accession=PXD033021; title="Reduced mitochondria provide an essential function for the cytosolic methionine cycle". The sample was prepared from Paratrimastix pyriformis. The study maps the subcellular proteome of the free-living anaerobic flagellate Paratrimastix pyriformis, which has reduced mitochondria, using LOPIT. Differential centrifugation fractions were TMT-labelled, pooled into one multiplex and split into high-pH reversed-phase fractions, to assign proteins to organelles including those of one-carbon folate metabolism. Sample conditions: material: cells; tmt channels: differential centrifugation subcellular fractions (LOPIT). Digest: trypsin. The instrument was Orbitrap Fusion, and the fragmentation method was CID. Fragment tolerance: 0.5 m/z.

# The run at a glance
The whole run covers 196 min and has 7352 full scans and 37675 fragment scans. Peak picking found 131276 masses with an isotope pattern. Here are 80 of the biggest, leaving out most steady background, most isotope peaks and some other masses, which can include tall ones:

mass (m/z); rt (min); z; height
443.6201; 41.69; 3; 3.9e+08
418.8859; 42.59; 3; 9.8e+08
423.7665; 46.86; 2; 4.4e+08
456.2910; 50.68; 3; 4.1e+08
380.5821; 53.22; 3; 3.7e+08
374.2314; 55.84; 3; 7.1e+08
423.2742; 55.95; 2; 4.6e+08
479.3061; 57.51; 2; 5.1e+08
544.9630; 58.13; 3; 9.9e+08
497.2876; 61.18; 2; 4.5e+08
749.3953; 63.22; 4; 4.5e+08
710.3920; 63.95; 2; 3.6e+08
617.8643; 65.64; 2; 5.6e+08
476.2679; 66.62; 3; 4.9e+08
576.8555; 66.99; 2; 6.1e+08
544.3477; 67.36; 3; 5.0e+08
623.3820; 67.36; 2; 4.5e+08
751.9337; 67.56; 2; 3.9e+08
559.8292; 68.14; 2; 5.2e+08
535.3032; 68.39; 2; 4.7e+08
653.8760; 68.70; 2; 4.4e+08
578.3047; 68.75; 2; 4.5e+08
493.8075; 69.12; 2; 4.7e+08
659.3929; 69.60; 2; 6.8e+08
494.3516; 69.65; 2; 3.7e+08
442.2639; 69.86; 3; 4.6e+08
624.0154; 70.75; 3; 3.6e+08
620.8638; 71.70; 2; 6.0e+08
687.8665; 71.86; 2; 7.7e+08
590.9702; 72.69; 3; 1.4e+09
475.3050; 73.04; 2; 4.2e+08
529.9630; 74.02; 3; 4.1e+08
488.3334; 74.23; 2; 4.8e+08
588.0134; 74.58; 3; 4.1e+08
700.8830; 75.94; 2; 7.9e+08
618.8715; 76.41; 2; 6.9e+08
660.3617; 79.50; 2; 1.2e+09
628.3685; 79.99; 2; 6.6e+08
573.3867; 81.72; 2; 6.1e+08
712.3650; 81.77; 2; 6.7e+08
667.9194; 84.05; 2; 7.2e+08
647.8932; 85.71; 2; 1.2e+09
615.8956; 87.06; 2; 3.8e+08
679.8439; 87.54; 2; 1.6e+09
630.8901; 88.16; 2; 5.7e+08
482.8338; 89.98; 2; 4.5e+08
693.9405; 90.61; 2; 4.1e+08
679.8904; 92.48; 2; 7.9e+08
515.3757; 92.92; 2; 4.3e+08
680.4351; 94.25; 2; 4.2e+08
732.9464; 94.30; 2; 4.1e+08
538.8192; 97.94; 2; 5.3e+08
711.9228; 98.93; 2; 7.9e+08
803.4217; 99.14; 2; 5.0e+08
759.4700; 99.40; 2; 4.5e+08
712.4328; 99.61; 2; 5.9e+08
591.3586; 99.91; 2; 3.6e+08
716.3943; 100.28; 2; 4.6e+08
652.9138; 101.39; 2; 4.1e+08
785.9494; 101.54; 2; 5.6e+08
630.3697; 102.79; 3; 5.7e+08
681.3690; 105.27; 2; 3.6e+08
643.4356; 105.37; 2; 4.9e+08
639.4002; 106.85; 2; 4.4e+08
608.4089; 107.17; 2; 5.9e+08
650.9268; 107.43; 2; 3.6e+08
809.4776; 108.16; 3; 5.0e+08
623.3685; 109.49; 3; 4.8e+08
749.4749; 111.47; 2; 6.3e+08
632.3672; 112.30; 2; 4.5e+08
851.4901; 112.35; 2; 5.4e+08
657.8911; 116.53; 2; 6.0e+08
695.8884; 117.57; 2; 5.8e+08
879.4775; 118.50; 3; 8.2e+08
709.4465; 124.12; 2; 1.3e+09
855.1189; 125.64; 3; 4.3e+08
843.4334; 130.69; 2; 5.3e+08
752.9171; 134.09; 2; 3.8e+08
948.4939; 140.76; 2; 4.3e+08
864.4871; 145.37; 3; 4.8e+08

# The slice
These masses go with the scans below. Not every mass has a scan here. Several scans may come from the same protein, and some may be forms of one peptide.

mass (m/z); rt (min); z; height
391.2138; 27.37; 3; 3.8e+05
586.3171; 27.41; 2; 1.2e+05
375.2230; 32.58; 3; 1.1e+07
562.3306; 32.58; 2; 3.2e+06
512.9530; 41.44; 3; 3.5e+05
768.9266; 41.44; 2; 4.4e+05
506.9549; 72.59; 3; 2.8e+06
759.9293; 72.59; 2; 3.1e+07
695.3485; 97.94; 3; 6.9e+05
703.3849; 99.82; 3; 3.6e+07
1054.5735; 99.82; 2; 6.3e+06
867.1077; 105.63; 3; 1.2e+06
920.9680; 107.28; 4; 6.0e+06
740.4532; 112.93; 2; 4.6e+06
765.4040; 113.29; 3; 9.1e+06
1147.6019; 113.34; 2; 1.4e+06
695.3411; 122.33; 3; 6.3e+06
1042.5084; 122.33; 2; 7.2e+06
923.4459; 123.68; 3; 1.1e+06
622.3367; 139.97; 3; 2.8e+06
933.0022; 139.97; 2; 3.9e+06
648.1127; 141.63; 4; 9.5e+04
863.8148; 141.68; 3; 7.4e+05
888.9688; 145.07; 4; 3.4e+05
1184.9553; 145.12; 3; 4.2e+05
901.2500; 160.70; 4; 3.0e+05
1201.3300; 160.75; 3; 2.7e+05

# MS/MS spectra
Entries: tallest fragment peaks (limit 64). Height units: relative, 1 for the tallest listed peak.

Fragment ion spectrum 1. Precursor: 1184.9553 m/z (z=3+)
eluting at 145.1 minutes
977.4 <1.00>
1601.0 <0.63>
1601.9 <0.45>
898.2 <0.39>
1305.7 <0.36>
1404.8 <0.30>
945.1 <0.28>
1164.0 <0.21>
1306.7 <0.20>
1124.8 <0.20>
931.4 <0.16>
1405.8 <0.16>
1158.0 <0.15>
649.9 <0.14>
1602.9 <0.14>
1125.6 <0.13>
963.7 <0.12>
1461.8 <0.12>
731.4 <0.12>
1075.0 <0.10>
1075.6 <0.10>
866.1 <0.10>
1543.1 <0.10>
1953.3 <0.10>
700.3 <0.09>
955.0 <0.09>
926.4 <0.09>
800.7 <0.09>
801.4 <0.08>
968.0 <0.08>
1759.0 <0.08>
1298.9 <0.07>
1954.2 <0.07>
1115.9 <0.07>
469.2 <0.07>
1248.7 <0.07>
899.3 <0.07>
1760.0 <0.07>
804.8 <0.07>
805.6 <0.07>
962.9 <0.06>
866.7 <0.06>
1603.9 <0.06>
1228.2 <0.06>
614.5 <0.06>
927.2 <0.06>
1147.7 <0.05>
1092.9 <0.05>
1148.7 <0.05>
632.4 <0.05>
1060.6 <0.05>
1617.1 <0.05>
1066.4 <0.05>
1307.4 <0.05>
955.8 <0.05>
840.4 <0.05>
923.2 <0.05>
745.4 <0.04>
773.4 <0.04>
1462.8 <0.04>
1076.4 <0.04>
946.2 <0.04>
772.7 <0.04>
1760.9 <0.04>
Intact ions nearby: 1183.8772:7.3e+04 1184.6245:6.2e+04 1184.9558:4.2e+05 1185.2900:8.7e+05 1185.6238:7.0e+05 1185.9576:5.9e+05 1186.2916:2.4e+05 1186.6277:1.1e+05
Fragment ions: 632.4 (y4) | 745.4 (y5 +L) | 931.4 (y7 +GE) | 1060.6 (y8 +E) | 1147.7 (y9 +S) | 1248.7 (y10 +T) | 1305.7 (y11 +G) | 1404.8 (y12 +V) | 1601.0 (y14 +PV) | 801.4 (y14(2+)) | 1759.0 (y16 +GT) | 1164.0 (y21(2+)) | 1228.2 (b7) | 1298.9 (b8 +A) | 649.9 (b8(2+)) | 731.4 (b9(2+) +Y) | 898.2 (b12(2+) +M[Oxidation]AD) | 926.4 (b13(2+) +G) | 1953.3 (b14 +T) | 977.4 (b14(2+)) | 1075.0 (b16(2+) +PV) | 1124.8 (b17(2+) +V) | 1543.1 (b25(2+)) | 1066.4 (b16-18(2+)) | 1115.9 (b17-18(2+)) | 1306.7 (y11 isotope) | 1405.8 (y12 isotope) | 1601.9 (y14 isotope) | 1760.0 (y16 isotope) | 1954.2 (b14 isotope)
Sequence: [TMT6plex]-LK[TMT6plex]PFPSVAYM[Oxidation]ADGTPVVGTSEGELYFFR (confidence 99%)

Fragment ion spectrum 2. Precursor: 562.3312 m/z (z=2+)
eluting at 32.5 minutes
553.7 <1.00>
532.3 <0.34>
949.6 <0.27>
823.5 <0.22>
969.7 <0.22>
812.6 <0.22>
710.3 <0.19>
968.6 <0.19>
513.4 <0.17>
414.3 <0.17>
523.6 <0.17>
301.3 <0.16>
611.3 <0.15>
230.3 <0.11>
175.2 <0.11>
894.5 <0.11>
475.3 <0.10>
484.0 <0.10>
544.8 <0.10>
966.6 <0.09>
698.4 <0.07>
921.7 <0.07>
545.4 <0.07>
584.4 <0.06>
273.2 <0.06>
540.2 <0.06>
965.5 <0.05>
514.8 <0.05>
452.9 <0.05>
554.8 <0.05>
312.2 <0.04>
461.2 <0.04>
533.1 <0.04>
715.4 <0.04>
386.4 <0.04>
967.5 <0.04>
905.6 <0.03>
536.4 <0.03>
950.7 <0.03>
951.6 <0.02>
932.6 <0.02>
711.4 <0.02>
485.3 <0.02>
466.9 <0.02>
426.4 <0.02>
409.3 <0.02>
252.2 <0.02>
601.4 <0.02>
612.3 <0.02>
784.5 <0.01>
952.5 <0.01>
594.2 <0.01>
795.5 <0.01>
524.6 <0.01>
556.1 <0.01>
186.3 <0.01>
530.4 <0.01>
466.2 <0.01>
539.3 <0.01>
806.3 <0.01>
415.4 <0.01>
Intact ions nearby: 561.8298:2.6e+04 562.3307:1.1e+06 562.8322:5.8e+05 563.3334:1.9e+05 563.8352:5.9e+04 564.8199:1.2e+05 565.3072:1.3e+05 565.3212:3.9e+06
Fragment ions: 175.2 (y1 +R) | 312.2 (y2 +H) | 540.2 (y4 +NN) | 611.3 (y5 +A) | 710.3 (y6 +V) | 823.5 (y7 +L) | 301.3 (b1 +[TMT6plex]-A) | 414.3 (b2 +L) | 513.4 (b3 +V) | 584.4 (b4 +A) | 698.4 (b5 +N) | 812.6 (b6 +N) | 949.6 (b7 +H) | 475.3 (b7(2+)) | 932.6 (b7-17) | 273.2 (a1) | 386.4 (a2) | 485.3 (a3) | 921.7 (a7) | 553.7 (parent-18(2+)) | 415.4 (b2 isotope) | 612.3 (y5 isotope) | 711.4 (y6 isotope) | 950.7 (b7 isotope)
Sequence: [TMT6plex]-ALVANNHR (confidence 99%)

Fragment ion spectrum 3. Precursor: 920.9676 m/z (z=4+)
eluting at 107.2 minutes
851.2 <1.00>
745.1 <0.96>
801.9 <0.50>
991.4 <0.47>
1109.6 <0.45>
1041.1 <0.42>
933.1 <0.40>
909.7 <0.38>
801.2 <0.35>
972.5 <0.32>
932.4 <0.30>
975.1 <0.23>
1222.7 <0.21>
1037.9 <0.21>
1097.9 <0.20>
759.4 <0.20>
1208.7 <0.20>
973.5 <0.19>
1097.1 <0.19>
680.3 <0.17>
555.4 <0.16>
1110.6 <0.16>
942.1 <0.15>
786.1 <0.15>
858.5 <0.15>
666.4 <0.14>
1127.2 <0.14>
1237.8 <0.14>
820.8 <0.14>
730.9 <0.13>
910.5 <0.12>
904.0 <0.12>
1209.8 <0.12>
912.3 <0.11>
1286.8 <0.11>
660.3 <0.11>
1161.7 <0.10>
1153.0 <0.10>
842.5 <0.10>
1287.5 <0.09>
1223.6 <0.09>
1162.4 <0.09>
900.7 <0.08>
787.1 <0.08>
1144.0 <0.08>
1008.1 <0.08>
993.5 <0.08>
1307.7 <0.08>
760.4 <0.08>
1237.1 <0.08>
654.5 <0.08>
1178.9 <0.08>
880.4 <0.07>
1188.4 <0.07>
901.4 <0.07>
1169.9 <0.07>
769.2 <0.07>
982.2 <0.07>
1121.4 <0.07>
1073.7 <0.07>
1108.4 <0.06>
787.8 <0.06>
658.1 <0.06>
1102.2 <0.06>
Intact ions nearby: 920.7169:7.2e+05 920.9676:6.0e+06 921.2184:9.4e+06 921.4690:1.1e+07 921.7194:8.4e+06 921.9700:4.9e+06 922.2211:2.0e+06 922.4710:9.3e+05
Fragment ions: 660.3 (y5) | 759.4 (y6 +V) | 858.5 (y7 +V) | 972.5 (y8 +N) | 1109.6 (y9 +H) | 555.4 (y9(2+)) | 1208.7 (y10 +V) | 1307.7 (y11 +V) | 654.5 (y11(2+)) | 909.7 (y17(2+)) | 991.4 (y18(2+) +Y) | 1097.1 (y20(2+) +IV) | 1161.7 (y21(2+) +E) | 820.8 (y22(3+) +H) | 880.4 (b5) | 993.5 (b6 +L) | 1222.7 (b8 +ND) | 680.3 (b9(2+) +H) | 745.1 (b10(2+) +E) | 851.2 (b12(2+) +IV) | 932.4 (b13(2+) +Y) | 1037.9 (b15(2+) +PI) | 1237.1 (b20(2+)) | 1286.8 (b21(2+) +V) | 942.1 (b23(3+) +HN) | 1127.2 (b28(3+)) | 900.7 (y17-18(2+)) | 982.2 (y18-18(2+)) | 760.4 (y6 isotope) | 973.5 (y8 isotope) | 1110.6 (y9 isotope) | 1209.8 (y10 isotope) | 1223.6 (b8 isotope)
Sequence: [TMT6plex]-NNVC[Carbamidomethyl]YLNDHEIVYPIAGTAVVHNVVNNEQR (confidence 99%)

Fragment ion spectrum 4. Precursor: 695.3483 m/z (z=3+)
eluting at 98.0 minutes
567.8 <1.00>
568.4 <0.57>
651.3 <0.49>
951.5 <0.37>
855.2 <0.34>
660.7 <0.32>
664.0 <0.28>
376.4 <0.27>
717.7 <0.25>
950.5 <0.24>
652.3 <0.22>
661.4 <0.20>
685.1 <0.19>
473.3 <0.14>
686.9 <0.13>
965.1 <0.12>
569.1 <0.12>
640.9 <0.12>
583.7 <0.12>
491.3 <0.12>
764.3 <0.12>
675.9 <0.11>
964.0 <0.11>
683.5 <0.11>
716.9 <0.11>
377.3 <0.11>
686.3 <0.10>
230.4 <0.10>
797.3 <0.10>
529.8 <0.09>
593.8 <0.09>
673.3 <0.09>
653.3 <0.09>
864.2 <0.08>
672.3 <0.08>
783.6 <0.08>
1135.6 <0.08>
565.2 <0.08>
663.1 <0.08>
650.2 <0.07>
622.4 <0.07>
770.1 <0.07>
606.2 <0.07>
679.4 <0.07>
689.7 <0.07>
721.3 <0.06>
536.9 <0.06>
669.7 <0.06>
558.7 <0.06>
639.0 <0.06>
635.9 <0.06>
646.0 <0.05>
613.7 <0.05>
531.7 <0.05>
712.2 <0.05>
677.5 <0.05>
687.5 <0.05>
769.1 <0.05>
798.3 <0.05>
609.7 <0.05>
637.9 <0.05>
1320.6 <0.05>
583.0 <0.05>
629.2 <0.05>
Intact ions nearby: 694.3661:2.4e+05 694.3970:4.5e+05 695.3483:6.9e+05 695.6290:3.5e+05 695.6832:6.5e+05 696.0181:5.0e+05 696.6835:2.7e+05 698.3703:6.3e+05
Fragment ions: 491.3 (y2 +DK[TMT6plex]) | 651.3 (y3 +C[Carbamidomethyl]) | 764.3 (y4 +L) | 950.5 (y5 +W) | 686.9 (y9(2+)) | 712.2 (b3 +[TMT6plex]-RYY) | 567.8 (b7(2+)) | 1320.6 (b8 +W) | 660.7 (b8(2+)) | 717.7 (b9(2+) +L) | 797.3 (b10(2+) +C[Carbamidomethyl]) | 855.2 (b11(2+) +D) | 473.3 (y2-18) | 376.4 (y1 or b4-18(2+)) | 652.3 (y3 isotope)
Sequence: [TMT6plex]-RYYGYSDWLC[Carbamidomethyl]DK[TMT6plex] (confidence 99%)

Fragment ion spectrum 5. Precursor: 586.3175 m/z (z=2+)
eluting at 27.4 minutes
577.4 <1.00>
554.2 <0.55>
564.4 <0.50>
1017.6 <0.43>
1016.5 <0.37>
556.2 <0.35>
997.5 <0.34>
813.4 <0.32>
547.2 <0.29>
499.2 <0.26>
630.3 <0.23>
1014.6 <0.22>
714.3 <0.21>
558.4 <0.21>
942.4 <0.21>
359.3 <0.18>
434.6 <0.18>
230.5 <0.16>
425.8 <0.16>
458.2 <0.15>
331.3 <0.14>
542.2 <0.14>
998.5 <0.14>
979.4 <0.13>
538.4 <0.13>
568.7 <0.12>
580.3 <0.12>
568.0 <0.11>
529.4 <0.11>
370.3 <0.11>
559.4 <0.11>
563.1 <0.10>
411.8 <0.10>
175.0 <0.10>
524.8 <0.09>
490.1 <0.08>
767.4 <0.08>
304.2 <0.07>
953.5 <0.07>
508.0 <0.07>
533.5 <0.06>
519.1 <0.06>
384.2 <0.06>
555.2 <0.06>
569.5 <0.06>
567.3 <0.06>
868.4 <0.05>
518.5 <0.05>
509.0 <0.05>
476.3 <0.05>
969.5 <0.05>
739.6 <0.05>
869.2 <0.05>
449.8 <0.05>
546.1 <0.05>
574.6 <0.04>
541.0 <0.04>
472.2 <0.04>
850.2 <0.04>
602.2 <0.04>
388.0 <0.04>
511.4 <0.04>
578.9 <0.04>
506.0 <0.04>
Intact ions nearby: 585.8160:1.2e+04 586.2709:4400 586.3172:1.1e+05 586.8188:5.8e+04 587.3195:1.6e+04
Fragment ions: 175.0 (y1 +R) | 304.2 (y2 +E) | 542.2 (y4 +HT) | 714.3 (y6 +TA) | 813.4 (y7 +V) | 359.3 (b1 +[TMT6plex]-E) | 458.2 (b2 +V) | 630.3 (b4 +TA) | 767.4 (b5 +H) | 868.4 (b6 +T) | 997.5 (b7 +E) | 499.2 (b7(2+)) | 388.0 (y3-17) | 969.5 (a7) | 577.4 (parent-18(2+)) | 998.5 (b7 isotope)
Sequence: [TMT6plex]-EVTAHTER (confidence 99%)

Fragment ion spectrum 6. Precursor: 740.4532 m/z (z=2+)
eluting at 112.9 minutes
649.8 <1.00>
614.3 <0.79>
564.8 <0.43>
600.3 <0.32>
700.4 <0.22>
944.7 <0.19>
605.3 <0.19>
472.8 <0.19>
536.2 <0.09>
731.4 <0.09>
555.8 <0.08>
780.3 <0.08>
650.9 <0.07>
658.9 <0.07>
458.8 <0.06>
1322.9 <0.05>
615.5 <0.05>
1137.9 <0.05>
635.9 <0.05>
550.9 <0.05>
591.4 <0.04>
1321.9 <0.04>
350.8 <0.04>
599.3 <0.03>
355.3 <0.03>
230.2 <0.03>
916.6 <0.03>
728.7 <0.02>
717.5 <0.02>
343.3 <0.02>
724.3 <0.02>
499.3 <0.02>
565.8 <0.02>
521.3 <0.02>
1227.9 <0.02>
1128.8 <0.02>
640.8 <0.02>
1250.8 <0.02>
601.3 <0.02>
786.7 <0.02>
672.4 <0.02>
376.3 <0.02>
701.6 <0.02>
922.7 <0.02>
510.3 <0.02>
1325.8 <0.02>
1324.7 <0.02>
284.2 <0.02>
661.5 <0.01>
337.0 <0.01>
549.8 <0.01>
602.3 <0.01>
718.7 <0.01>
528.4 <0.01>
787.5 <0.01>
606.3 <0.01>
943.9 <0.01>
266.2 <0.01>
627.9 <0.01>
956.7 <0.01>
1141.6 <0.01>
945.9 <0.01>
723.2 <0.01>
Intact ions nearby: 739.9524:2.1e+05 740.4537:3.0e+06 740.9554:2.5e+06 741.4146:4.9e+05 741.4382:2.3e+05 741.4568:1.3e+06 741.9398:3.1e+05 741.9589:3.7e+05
Fragment ions: 536.2 (y5) | 780.3 (y7 +PF) | 343.3 (b1 +[TMT6plex]-L) | 700.4 (b2 +K[TMT6plex]) | 944.7 (b4 +PF) | 472.8 (b4(2+)) | 521.3 (b5(2+) +P) | 564.8 (b6(2+) +S) | 1227.9 (b7 +V) | 614.3 (b7(2+)) | 649.8 (b8(2+) +A) | 555.8 (b6-18(2+)) | 605.3 (b7-18(2+)) | 916.6 (a4) | 731.4 (parent-18(2+)) | 701.6 (b2 isotope)
Sequence: [TMT6plex]-LK[TMT6plex]PFPSVAY (confidence 99%)

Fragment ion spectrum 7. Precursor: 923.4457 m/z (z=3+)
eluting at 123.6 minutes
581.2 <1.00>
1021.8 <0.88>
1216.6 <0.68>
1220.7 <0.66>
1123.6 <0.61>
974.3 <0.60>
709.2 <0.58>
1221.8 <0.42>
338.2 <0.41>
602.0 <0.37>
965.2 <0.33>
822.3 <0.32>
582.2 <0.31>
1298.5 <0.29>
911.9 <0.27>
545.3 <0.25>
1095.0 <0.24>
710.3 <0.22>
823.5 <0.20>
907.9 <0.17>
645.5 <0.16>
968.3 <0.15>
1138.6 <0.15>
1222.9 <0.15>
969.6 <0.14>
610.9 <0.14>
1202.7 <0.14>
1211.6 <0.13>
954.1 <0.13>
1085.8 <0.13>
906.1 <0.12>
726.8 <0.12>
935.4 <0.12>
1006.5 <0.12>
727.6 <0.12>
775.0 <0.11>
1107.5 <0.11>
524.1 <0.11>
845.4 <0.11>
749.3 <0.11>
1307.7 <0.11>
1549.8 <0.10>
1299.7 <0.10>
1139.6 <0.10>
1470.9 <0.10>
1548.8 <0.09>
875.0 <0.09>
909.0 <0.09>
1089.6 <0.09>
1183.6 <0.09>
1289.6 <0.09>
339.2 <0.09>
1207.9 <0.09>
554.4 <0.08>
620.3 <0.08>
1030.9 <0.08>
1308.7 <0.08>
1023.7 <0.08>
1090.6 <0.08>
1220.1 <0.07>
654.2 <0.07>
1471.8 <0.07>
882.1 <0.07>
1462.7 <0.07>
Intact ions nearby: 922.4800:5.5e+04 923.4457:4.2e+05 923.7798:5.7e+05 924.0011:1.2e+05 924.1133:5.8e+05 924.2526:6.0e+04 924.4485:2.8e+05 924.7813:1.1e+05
Fragment ions: 338.2 (y2 +YR) | 524.1 (y3 +W) | 581.2 (y4 +G) | 709.2 (y5 +Q) | 822.3 (y6 +L) | 1138.6 (y9 +SQT) | 1298.5 (y10 +C[Carbamidomethyl]) | 1548.8 (y12 +SY) | 775.0 (y12(2+)) | 882.1 (y14(2+) +TI) | 620.3 (b3 +[TMT6plex]-YVQ) | 749.3 (b4 +E) | 935.4 (b6 +GE) | 1006.5 (b7 +A) | 1107.5 (b8 +T) | 554.4 (b8(2+)) | 1220.7 (b9 +I) | 1307.7 (b10 +S) | 654.2 (b10(2+)) | 974.3 (b15(2+)) | 1030.9 (b16(2+) +L) | 1095.0 (b17(2+) +Q) | 1089.6 (b8-18) | 1202.7 (b9-18) | 1289.6 (b10-18) | 645.5 (b10-18(2+)) | 726.8 (b11-18(2+)) | 965.2 (b15-18(2+)) | 1021.8 (b16-18(2+)) | 582.2 (y4 isotope) | 710.3 (y5 isotope) | 823.5 (y6 isotope) | 1139.6 (y9 isotope) | 1221.8 (b9 isotope) | 1299.7 (y10 isotope) | 1308.7 (b10 isotope) | 1549.8 (y12 isotope)
Sequence: [TMT6plex]-YVQEGEATISYC[Carbamidomethyl]SQTLQGWYR (confidence 99%)

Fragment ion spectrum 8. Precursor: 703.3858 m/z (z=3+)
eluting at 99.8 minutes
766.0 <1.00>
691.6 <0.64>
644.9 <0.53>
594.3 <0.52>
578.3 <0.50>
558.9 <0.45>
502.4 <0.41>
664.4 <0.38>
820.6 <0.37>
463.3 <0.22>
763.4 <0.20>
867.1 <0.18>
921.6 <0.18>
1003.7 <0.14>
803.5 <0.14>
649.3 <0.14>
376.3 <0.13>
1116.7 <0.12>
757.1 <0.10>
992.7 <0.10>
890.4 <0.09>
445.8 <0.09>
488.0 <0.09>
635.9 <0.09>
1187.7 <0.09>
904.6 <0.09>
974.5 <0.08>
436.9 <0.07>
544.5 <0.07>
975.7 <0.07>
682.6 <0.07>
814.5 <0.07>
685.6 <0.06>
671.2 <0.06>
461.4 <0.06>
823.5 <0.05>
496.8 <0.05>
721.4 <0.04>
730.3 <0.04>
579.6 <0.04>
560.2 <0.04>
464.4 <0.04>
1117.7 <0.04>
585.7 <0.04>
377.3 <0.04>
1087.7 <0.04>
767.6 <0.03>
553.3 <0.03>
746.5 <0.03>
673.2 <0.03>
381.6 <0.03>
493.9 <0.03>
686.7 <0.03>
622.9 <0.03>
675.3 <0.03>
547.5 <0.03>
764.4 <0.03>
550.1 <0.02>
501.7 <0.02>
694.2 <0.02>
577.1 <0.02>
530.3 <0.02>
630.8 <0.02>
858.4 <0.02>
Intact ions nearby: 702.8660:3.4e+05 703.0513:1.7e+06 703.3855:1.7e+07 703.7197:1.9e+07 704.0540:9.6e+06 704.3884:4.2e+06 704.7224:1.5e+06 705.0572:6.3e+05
Fragment ions: 376.3 (y1 +K[TMT6plex]) | 463.3 (y2 +S) | 578.3 (y3 +D) | 649.3 (y4 +A) | 763.4 (y5 +N) | 820.6 (y6 +G) | 921.6 (y7 +T) | 992.7 (y8 +A) | 496.8 (y8(2+)) | 553.3 (y9(2+) +L) | 675.3 (b4) | 890.4 (b6 +SQ) | 445.8 (b6(2+)) | 1003.7 (b7 +L) | 502.4 (b7(2+)) | 1116.7 (b8 +L) | 558.9 (b8(2+)) | 1187.7 (b9 +A) | 594.3 (b9(2+)) | 644.9 (b10(2+) +T) | 766.0 (b13(2+) +GNA) | 746.5 (y5-17) | 803.5 (y6-17) | 904.6 (y7-17) | 488.0 (y8-18(2+)) | 635.9 (b10-18(2+)) | 664.4 (b11-18(2+)) | 757.1 (b13-18(2+)) | 764.4 (y5 isotope) | 1117.7 (b8 isotope)
Sequence: [TMT6plex]-FSPNSQLLATGNADSK[TMT6plex] (confidence 99%)

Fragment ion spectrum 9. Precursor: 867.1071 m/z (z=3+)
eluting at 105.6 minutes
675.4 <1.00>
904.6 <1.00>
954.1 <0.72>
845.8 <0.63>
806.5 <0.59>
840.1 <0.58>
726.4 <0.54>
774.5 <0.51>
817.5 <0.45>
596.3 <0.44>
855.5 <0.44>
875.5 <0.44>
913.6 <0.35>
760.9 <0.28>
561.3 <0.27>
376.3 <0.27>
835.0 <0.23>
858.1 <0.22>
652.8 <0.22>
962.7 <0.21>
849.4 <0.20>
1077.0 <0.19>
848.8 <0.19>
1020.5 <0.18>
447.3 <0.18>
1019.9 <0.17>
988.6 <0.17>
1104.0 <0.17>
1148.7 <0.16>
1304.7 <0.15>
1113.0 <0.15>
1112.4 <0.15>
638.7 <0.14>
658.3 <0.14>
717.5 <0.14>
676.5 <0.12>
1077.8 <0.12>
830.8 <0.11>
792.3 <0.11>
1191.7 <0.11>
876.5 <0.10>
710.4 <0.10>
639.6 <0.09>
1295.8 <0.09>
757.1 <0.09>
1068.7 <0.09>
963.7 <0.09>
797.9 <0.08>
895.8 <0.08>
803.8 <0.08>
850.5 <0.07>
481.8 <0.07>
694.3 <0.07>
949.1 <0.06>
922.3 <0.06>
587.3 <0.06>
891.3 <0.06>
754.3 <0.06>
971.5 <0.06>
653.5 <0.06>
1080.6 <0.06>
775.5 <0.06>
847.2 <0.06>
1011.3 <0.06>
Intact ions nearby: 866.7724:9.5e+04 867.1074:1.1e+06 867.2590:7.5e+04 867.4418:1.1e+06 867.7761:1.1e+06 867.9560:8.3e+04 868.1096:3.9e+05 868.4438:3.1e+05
Fragment ions: 376.3 (y1 +K[TMT6plex]) | 447.3 (y2 +A) | 561.3 (y3 +N) | 675.4 (y4 +N) | 774.5 (y5 +V) | 875.5 (y6 +T) | 988.6 (y7 +L) | 1148.7 (y8 +C[Carbamidomethyl]) | 1295.8 (y9 +M[Oxidation]) | 653.5 (b3 +[TMT6plex]-FYL) | 710.4 (b4 +G) | 481.8 (b6(2+) +HD) | 1191.7 (b8 +ND) | 596.3 (b8(2+)) | 1304.7 (b9 +I) | 652.8 (b9(2+)) | 726.4 (b10(2+) +M[Oxidation]) | 806.5 (b11(2+) +C[Carbamidomethyl]) | 913.6 (b13(2+) +LT) | 1019.9 (b15(2+) +VN) | 1077.0 (b16(2+) +N) | 658.3 (y4-17) | 971.5 (y7-17) | 717.5 (b10-18(2+)) | 904.6 (b13-18(2+)) | 954.1 (b14-18(2+)) | 1112.4 (b17(2+) or y17(2+)) | 676.5 (y4 isotope) | 775.5 (y5 isotope) | 876.5 (y6 isotope)
Sequence: [TMT6plex]-FYLGHDNDIM[Oxidation]C[Carbamidomethyl]LTVNNAK[TMT6plex] (confidence 99%)

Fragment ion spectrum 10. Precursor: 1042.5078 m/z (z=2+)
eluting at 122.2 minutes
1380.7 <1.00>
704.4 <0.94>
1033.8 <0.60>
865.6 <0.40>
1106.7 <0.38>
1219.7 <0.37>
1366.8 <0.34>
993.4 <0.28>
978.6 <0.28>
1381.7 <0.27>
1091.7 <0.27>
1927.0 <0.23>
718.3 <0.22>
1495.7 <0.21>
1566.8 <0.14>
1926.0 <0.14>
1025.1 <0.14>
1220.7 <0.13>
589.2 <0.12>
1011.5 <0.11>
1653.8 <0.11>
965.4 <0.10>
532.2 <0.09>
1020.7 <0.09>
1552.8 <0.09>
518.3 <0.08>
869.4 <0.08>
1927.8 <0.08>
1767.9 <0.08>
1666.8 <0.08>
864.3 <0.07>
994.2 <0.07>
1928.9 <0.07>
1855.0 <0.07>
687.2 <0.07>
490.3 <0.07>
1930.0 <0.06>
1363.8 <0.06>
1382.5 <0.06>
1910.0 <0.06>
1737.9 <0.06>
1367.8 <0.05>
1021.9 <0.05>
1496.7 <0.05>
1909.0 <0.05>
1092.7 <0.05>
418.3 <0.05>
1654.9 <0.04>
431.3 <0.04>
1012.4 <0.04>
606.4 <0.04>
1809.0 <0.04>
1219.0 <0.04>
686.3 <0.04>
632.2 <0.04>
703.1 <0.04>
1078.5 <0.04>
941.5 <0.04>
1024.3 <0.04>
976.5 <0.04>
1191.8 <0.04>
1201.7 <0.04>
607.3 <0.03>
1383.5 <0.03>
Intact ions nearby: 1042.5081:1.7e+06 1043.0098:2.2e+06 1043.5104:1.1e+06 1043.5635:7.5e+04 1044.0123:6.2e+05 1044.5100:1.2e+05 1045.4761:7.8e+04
Fragment ions: 418.3 (y4) | 532.2 (y5 +N) | 718.3 (y6 +W) | 865.6 (y7 +F) | 978.6 (y8 +L) | 1091.7 (y9 +L) | 1220.7 (y10 +E) | 1380.7 (y11 +C[Carbamidomethyl]) | 1495.7 (y12 +D) | 1566.8 (y13 +A) | 1653.8 (y14 +S) | 1767.9 (y15 +N) | 431.3 (b2 +[TMT6plex]-SN) | 518.3 (b3 +S) | 589.2 (b4 +A) | 704.4 (b5 +D) | 864.3 (b6 +C[Carbamidomethyl]) | 993.4 (b7 +E) | 1106.7 (b8 +L) | 1219.7 (b9 +L) | 1366.8 (b10 +F) | 1552.8 (b11 +W) | 1666.8 (b12 +N) | 1737.9 (b13 +A) | 1809.0 (b14 +A) | 1363.8 (y11-17) | 686.3 (b5-18) | 976.5 (b7-17) | 1201.7 (b9-18) | 490.3 (a3) | 965.4 (a7) | 1078.5 (a8) | 1033.8 (parent-18(2+)) | 994.2 (b7 isotope) | 1092.7 (y9 isotope) | 1367.8 (b10 isotope) | 1381.7 (y11 isotope) | 1496.7 (y12 isotope) | 1654.9 (y14 isotope)
Sequence: [TMT6plex]-SNSADC[Carbamidomethyl]ELLFWNAATR (confidence 99%)

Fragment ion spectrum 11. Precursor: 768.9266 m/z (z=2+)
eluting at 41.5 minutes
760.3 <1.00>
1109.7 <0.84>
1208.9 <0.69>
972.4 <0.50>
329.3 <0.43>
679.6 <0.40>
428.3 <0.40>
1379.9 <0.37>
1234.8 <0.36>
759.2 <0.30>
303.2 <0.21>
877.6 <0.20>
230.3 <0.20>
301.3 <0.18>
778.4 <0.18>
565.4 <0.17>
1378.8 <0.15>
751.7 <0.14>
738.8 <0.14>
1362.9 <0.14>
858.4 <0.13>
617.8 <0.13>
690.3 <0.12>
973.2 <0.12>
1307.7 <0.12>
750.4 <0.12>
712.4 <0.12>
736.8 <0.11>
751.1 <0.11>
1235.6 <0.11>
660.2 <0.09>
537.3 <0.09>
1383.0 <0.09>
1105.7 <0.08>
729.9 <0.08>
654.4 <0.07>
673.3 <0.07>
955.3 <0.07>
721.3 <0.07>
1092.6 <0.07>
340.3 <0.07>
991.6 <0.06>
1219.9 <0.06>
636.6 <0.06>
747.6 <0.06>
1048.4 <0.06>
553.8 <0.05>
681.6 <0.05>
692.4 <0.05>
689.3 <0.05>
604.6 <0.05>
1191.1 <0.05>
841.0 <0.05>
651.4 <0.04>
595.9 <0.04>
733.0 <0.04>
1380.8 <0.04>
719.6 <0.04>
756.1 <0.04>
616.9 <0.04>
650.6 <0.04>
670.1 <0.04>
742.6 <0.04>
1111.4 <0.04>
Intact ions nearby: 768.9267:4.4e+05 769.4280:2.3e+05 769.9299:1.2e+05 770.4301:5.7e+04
Compared with scan 3, the neutral mass is about 2144.00 Da lighter. The peaks in common include scan 3's y5, y6, y7, y8, y9 and y10.
Fragment ions: 303.2 (y2 +QR) | 660.2 (y5 +NNE) | 759.2 (y6 +V) | 858.4 (y7 +V) | 972.4 (y8 +N) | 1109.7 (y9 +H) | 1208.9 (y10 +V) | 329.3 (b1 +[TMT6plex]-V) | 428.3 (b2 +V) | 565.4 (b3 +H) | 679.6 (b4 +N) | 778.4 (b5 +V) | 877.6 (b6 +V) | 991.6 (b7 +N) | 1105.7 (b8 +N) | 1234.8 (b9 +E) | 617.8 (b9(2+)) | 1362.9 (b10 +Q) | 1092.6 (y9-17) | 301.3 (a1) | 537.3 (a3) | 651.4 (a4) | 760.3 (parent-18(2+)) | 1235.6 (b9 isotope)
Sequence: [TMT6plex]-VVHNVVNNEQR (confidence 99%)

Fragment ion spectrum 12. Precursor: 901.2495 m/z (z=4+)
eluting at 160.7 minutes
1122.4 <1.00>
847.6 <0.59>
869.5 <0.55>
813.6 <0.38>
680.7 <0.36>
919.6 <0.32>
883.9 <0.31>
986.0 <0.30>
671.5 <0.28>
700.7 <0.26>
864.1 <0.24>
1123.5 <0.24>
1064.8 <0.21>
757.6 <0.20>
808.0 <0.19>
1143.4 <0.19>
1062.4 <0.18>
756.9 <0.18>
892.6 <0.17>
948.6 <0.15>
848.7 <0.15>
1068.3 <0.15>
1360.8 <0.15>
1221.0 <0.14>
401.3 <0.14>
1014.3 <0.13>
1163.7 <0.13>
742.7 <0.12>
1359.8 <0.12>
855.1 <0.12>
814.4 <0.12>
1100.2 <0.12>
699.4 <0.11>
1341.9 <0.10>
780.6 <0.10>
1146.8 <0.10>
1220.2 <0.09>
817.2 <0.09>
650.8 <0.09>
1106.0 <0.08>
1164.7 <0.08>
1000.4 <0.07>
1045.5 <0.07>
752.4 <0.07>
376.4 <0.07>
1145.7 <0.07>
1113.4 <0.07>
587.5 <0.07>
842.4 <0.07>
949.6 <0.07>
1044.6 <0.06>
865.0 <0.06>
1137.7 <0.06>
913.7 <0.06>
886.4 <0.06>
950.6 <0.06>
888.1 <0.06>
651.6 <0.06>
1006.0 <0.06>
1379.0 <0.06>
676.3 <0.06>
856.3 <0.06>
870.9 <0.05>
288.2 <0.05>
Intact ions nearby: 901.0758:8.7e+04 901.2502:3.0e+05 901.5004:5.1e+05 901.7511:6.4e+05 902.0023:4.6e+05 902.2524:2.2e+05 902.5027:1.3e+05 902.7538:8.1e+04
Fragment ions: 288.2 (y2 +IR) | 401.3 (y3 +I) | 587.5 (y4 +W) | 847.6 (y6 +PY) | 948.6 (y7 +T) | 1163.7 (y9 +TN) | 1359.8 (y11 +PV) | 680.7 (y11(2+)) | 817.2 (y14(2+) +GTD) | 752.4 (b6) | 650.8 (b11(2+)) | 700.7 (b12(2+) +V) | 756.9 (b13(2+) +L) | 813.6 (b14(2+) +L) | 864.1 (b15(2+) +T) | 892.6 (b16(2+) +G) | 986.0 (b17(2+) +W) | 1014.3 (b18(2+) +G) | 1122.4 (b20(2+) +TD) | 1220.2 (b22(2+) +PV) | 1145.7 (y9-18) | 1146.8 (y9-17) | 855.1 (b15-18(2+)) | 883.9 (b16-18(2+)) | 1113.4 (b20-18(2+)) | 1062.4 (y8 or y29-18(3+)) | 1064.8 (b19(2+) or b9) | 848.7 (y6 isotope) | 949.6 (y7 isotope) | 1164.7 (y9 isotope)
Sequence: [TMT6plex]-GIAPALPTNHVVLLTGWGTDPVTNTPYWIIR (confidence 99%)

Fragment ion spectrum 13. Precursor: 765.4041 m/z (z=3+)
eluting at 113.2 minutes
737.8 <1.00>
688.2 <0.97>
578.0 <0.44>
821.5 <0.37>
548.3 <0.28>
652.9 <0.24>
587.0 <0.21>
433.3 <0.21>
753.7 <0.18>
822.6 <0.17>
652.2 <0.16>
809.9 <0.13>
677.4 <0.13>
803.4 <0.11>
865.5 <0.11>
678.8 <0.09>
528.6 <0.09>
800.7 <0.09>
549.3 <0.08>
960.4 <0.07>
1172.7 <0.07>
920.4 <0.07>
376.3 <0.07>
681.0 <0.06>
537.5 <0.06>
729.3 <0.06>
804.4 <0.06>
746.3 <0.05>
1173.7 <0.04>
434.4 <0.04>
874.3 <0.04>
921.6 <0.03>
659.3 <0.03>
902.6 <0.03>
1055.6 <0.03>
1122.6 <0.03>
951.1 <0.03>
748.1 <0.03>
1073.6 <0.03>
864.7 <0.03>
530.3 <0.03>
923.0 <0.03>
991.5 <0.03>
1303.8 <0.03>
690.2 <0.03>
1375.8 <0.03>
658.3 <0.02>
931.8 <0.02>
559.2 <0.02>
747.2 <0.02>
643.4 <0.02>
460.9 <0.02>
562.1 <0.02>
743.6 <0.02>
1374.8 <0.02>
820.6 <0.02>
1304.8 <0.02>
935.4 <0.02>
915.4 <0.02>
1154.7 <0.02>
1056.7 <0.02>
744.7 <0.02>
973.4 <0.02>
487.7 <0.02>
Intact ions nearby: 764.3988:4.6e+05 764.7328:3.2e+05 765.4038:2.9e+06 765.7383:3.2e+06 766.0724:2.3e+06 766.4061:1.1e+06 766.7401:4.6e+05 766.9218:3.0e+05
Fragment ions: 376.3 (y1 +K[TMT6plex]) | 433.3 (y2 +G) | 548.3 (y3 +D) | 677.4 (y4 +E) | 821.5 (y6 +GS) | 920.4 (y7 +V) | 460.9 (y7(2+)) | 991.5 (y8 +A) | 1122.6 (y9 +M) | 748.1 (y13(2+)) | 559.2 (b3 +[TMT6plex]-TLD) | 658.3 (b4 +V) | 1073.6 (b9) | 537.5 (b9(2+)) | 1172.7 (b10 +V) | 587.0 (b10(2+)) | 1303.8 (b11 +M) | 652.2 (b11(2+)) | 1374.8 (b12 +A) | 688.2 (b12(2+)) | 737.8 (b13(2+) +V) | 530.3 (y3-18) | 659.3 (y4-18) | 746.3 (y5-18) | 803.4 (y6-18) | 902.6 (y7-18) | 1055.6 (b9-18) | 528.6 (b9-18(2+)) | 1154.7 (b10-18) | 578.0 (b10-18(2+)) | 643.4 (b11-18(2+)) | 678.8 (b12-18(2+)) | 800.7 (b15-18(2+)) | 951.1 (b18-18(2+)) | 809.9 (y15-18(2+) or b15(2+)) | 434.4 (y2 isotope) | 549.3 (y3 isotope) | 747.2 (y5-18 isotope) | 822.6 (y6 isotope) | 921.6 (y7 isotope) | 1056.7 (b9-18 isotope) | 1173.7 (b10 isotope) | 1304.8 (b11 isotope)
Sequence: [TMT6plex]-TLDVAADGTVMAVGSEDGK[TMT6plex] (confidence 99%)

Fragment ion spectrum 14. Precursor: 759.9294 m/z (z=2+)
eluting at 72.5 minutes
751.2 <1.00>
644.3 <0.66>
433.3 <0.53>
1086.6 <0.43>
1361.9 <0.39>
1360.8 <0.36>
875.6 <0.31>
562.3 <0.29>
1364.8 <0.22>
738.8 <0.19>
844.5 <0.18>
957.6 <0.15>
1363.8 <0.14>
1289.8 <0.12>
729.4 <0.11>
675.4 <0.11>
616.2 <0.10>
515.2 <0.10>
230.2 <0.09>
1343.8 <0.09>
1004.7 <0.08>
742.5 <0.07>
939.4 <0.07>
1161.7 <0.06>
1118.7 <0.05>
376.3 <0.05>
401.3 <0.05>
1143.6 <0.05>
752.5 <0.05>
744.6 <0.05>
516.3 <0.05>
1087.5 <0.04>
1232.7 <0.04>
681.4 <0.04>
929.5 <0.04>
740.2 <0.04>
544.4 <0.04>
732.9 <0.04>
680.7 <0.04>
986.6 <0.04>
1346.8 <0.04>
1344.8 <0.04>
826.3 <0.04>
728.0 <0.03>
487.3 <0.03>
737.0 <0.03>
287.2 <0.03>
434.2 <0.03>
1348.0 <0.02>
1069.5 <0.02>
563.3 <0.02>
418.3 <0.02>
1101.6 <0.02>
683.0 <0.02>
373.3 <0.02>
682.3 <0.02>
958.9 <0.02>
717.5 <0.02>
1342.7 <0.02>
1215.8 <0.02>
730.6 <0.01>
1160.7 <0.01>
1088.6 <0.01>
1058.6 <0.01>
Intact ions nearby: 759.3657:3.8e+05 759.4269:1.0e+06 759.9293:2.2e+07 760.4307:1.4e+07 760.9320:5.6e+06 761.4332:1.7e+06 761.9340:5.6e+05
Fragment ions: 376.3 (y1 +K[TMT6plex]) | 433.3 (y2 +G) | 562.3 (y3 +E) | 675.4 (y4 +I) | 875.6 (y6 +IS) | 1004.7 (y7 +E) | 1118.7 (y8 +N) | 1232.7 (y9 +N) | 287.2 (b1 +[TMT6plex]-G) | 401.3 (b2 +N) | 515.2 (b3 +N) | 644.3 (b4 +E) | 844.5 (b6 +IS) | 957.6 (b7 +I) | 1086.6 (b8 +E) | 1143.6 (b9 +G) | 544.4 (y3-18) | 744.6 (y5-18) | 986.6 (y7-18) | 1101.6 (y8-17) | 1069.5 (b8-17) | 373.3 (a2) | 487.3 (a3) | 729.4 (a5) | 929.5 (a7) | 751.2 (parent-18(2+)) | 434.2 (y2 isotope) | 563.3 (y3 isotope) | 1087.5 (b8 isotope)
Sequence: [TMT6plex]-GNNEISIEGK[TMT6plex] (confidence 99%)

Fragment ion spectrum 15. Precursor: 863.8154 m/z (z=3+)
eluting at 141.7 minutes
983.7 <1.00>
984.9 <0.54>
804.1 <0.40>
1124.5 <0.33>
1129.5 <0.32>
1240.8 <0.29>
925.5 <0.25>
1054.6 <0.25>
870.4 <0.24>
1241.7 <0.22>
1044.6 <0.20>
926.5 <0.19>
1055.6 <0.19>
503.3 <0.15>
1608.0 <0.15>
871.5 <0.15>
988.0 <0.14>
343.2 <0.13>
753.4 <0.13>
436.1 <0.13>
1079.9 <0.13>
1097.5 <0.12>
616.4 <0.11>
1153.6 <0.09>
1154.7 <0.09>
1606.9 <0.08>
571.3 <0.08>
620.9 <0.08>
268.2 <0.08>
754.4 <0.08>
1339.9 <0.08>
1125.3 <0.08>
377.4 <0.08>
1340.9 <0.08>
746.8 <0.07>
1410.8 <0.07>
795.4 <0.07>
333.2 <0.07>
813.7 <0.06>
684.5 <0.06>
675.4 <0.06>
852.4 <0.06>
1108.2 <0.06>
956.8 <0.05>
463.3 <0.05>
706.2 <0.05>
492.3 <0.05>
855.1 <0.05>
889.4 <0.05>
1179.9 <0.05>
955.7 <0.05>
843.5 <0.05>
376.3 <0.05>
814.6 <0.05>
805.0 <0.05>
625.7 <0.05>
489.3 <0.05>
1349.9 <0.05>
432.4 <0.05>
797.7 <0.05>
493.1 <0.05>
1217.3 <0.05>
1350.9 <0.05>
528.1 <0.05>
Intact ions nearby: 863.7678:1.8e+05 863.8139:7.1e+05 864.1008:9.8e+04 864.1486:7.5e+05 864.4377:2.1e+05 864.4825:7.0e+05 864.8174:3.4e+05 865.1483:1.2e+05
Fragment ions: 333.2 (y3 +GTR) | 432.4 (y4 +V) | 503.3 (y5 +A) | 616.4 (y6 +I) | 753.4 (y7 +H) | 377.4 (y7(2+)) | 925.5 (y9 +GD) | 463.3 (y9(2+)) | 1054.6 (y10 +E) | 1153.6 (y11 +V) | 1240.8 (y12 +S) | 620.9 (y12(2+)) | 1339.9 (y13 +V) | 1410.8 (y14 +A) | 706.2 (y14(2+)) | 1606.9 (y16 +PV) | 804.1 (y16(2+)) | 1124.5 (y22(2+)) | 343.2 (b1 +[TMT6plex]-L) | 571.3 (b3 +PM) | 684.5 (b4 +I) | 813.7 (b5 +E) | 870.4 (b6 +G) | 983.7 (b7 +I) | 1179.9 (b9 +PV) | 1349.9 (b11 +AV) | 675.4 (b11(2+)) | 1079.9 (b19(2+)) | 1129.5 (b20(2+) +V) | 955.7 (a7) | 754.4 (y7 isotope) | 871.5 (b6 isotope) | 926.5 (y9 isotope) | 984.9 (b7 isotope) | 1055.6 (y10 isotope) | 1241.7 (y12 isotope) | 1340.9 (y13 isotope) | 1350.9 (b11 isotope)
Sequence: [TMT6plex]-LPMIEGIPVAVSVEGDHIAVGTR (confidence 99%)

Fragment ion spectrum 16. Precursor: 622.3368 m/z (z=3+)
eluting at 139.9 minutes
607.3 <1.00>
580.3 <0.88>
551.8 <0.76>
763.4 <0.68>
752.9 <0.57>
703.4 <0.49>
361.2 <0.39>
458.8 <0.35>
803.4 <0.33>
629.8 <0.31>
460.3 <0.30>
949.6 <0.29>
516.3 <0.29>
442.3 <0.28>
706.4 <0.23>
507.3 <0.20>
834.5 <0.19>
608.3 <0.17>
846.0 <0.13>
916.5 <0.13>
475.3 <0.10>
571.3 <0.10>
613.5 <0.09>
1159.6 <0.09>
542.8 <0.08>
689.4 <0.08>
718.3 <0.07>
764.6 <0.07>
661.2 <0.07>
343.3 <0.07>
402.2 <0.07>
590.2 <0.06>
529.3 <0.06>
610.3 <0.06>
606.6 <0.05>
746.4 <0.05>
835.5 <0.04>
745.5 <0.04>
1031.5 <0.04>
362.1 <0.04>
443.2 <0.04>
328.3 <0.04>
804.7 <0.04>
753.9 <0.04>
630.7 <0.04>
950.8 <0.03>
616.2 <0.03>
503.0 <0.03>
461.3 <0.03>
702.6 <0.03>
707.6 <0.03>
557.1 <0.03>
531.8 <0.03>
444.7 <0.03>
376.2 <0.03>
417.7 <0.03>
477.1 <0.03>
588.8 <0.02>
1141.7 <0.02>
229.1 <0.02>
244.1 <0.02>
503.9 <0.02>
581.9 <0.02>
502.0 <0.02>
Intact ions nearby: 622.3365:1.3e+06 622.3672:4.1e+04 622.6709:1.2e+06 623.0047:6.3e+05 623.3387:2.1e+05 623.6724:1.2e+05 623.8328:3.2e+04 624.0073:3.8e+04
Fragment ions: 361.2 (y2 +WR) | 460.3 (y3 +V) | 607.3 (y4 +F) | 706.4 (y5 +V) | 763.4 (y6 +G) | 834.5 (y7 +A) | 417.7 (y7(2+)) | 949.6 (y8 +D) | 475.3 (y8(2+)) | 531.8 (y9(2+) +L) | 588.8 (y11(2+) +GG) | 343.3 (b1 +[TMT6plex]-L) | 442.3 (b2 +V) | 529.3 (b3 +S) | 803.4 (b6 +C[Carbamidomethyl]GG) | 916.5 (b7 +L) | 458.8 (b7(2+)) | 1031.5 (b8 +D) | 516.3 (b8(2+)) | 551.8 (b9(2+) +A) | 1159.6 (b10 +G) | 580.3 (b10(2+)) | 629.8 (b11(2+) +V) | 703.4 (b12(2+) +F) | 752.9 (b13(2+) +V) | 846.0 (b14(2+) +W) | 745.5 (y6-18) | 507.3 (b8-18(2+)) | 542.8 (b9-18(2+)) | 571.3 (b10-18(2+)) | 362.1 (y2 isotope) | 443.2 (b2 isotope) | 461.3 (y3 isotope) | 608.3 (y4 isotope) | 707.6 (y5 isotope) | 764.6 (y6 isotope) | 835.5 (y7 isotope) | 950.8 (y8 isotope)
Sequence: [TMT6plex]-LVSC[Carbamidomethyl]GGLDAGVFVWR (confidence 99%)

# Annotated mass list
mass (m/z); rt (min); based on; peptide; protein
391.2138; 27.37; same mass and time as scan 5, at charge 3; [TMT6plex]-EVTAHTER; Nucleolar protein 1 (A0ABQ8UXL4)
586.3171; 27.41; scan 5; [TMT6plex]-EVTAHTER; Nucleolar protein 1 (A0ABQ8UXL4)
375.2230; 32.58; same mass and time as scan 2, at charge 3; [TMT6plex]-ALVANNHR; Nucleolar protein 1 (A0ABQ8UXL4)
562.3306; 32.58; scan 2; [TMT6plex]-ALVANNHR; Nucleolar protein 1 (A0ABQ8UXL4)
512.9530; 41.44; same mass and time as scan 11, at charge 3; [TMT6plex]-VVHNVVNNEQR; 77 kDa echinoderm microtubule-associated protein (A0ABQ8UN01)
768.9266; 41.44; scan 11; [TMT6plex]-VVHNVVNNEQR; 77 kDa echinoderm microtubule-associated protein (A0ABQ8UN01)
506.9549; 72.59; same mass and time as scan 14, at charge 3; [TMT6plex]-GNNEISIEGK[TMT6plex]; Dipeptidyl peptidase 1 (A0ABQ8UV17)
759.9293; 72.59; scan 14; [TMT6plex]-GNNEISIEGK[TMT6plex]; Dipeptidyl peptidase 1 (A0ABQ8UV17)
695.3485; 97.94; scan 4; [TMT6plex]-RYYGYSDWLC[Carbamidomethyl]DK[TMT6plex]; Nucleolar protein 1 (A0ABQ8UXL4)
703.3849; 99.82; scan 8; [TMT6plex]-FSPNSQLLATGNADSK[TMT6plex]; 77 kDa echinoderm microtubule-associated protein (A0ABQ8UN01)
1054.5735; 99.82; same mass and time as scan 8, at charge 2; [TMT6plex]-FSPNSQLLATGNADSK[TMT6plex]; 77 kDa echinoderm microtubule-associated protein (A0ABQ8UN01)
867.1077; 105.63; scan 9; [TMT6plex]-FYLGHDNDIM[Oxidation]C[Carbamidomethyl]LTVNNAK[TMT6plex]; 77 kDa echinoderm microtubule-associated protein (A0ABQ8UN01)
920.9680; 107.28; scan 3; [TMT6plex]-NNVC[Carbamidomethyl]YLNDHEIVYPIAGTAVVHNVVNNEQR; 77 kDa echinoderm microtubule-associated protein (A0ABQ8UN01)
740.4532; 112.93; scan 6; [TMT6plex]-LK[TMT6plex]PFPSVAY; 77 kDa echinoderm microtubule-associated protein (A0ABQ8UN01)
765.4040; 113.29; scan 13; [TMT6plex]-TLDVAADGTVMAVGSEDGK[TMT6plex]; 77 kDa echinoderm microtubule-associated protein (A0ABQ8UN01)
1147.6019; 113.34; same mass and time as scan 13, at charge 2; [TMT6plex]-TLDVAADGTVMAVGSEDGK[TMT6plex]; 77 kDa echinoderm microtubule-associated protein (A0ABQ8UN01)
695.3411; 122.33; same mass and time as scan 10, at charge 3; [TMT6plex]-SNSADC[Carbamidomethyl]ELLFWNAATR; 77 kDa echinoderm microtubule-associated protein (A0ABQ8UN01)
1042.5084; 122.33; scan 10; [TMT6plex]-SNSADC[Carbamidomethyl]ELLFWNAATR; 77 kDa echinoderm microtubule-associated protein (A0ABQ8UN01)
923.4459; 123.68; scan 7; [TMT6plex]-YVQEGEATISYC[Carbamidomethyl]SQTLQGWYR; Dipeptidyl peptidase 1 (A0ABQ8UV17)
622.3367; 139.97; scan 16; [TMT6plex]-LVSC[Carbamidomethyl]GGLDAGVFVWR; 77 kDa echinoderm microtubule-associated protein (A0ABQ8UN01)
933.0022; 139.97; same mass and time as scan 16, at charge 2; [TMT6plex]-LVSC[Carbamidomethyl]GGLDAGVFVWR; 77 kDa echinoderm microtubule-associated protein (A0ABQ8UN01)
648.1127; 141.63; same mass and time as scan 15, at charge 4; [TMT6plex]-LPMIEGIPVAVSVEGDHIAVGTR; 77 kDa echinoderm microtubule-associated protein (A0ABQ8UN01)
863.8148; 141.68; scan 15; [TMT6plex]-LPMIEGIPVAVSVEGDHIAVGTR; 77 kDa echinoderm microtubule-associated protein (A0ABQ8UN01)
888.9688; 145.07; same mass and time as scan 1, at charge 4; [TMT6plex]-LK[TMT6plex]PFPSVAYM[Oxidation]ADGTPVVGTSEGELYFFR; 77 kDa echinoderm microtubule-associated protein (A0ABQ8UN01)
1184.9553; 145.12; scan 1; [TMT6plex]-LK[TMT6plex]PFPSVAYM[Oxidation]ADGTPVVGTSEGELYFFR; 77 kDa echinoderm microtubule-associated protein (A0ABQ8UN01)
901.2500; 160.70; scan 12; [TMT6plex]-GIAPALPTNHVVLLTGWGTDPVTNTPYWIIR; Dipeptidyl peptidase 1 (A0ABQ8UV17)
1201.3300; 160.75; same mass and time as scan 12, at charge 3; [TMT6plex]-GIAPALPTNHVVLLTGWGTDPVTNTPYWIIR; Dipeptidyl peptidase 1 (A0ABQ8UV17)

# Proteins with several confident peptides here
- Scans 1, 3, 6, 8, 9, 10, 11, 13, 15 and 16: 10 peptides of 77 kDa echinoderm microtubule-associated protein (PAPYR_3191, A0ABQ8UN01). These scans cover residues 87-134, 268-295, 347-369, 443-461, 488-503, 539-554 and 649-663 of its 665 residues.
- Scans 2, 4 and 5: 3 peptides of Nucleolar protein 1 (PAPYR_1303, A0ABQ8UXL4). These scans cover residues 80-87, 153-164 and 301-308 of its 895 residues.
- Scans 7, 12 and 14: 3 peptides of Dipeptidyl peptidase 1 (PAPYR_160, A0ABQ8UV17). These scans cover residues 53-73, 361-391 and 409-418 of its 492 residues.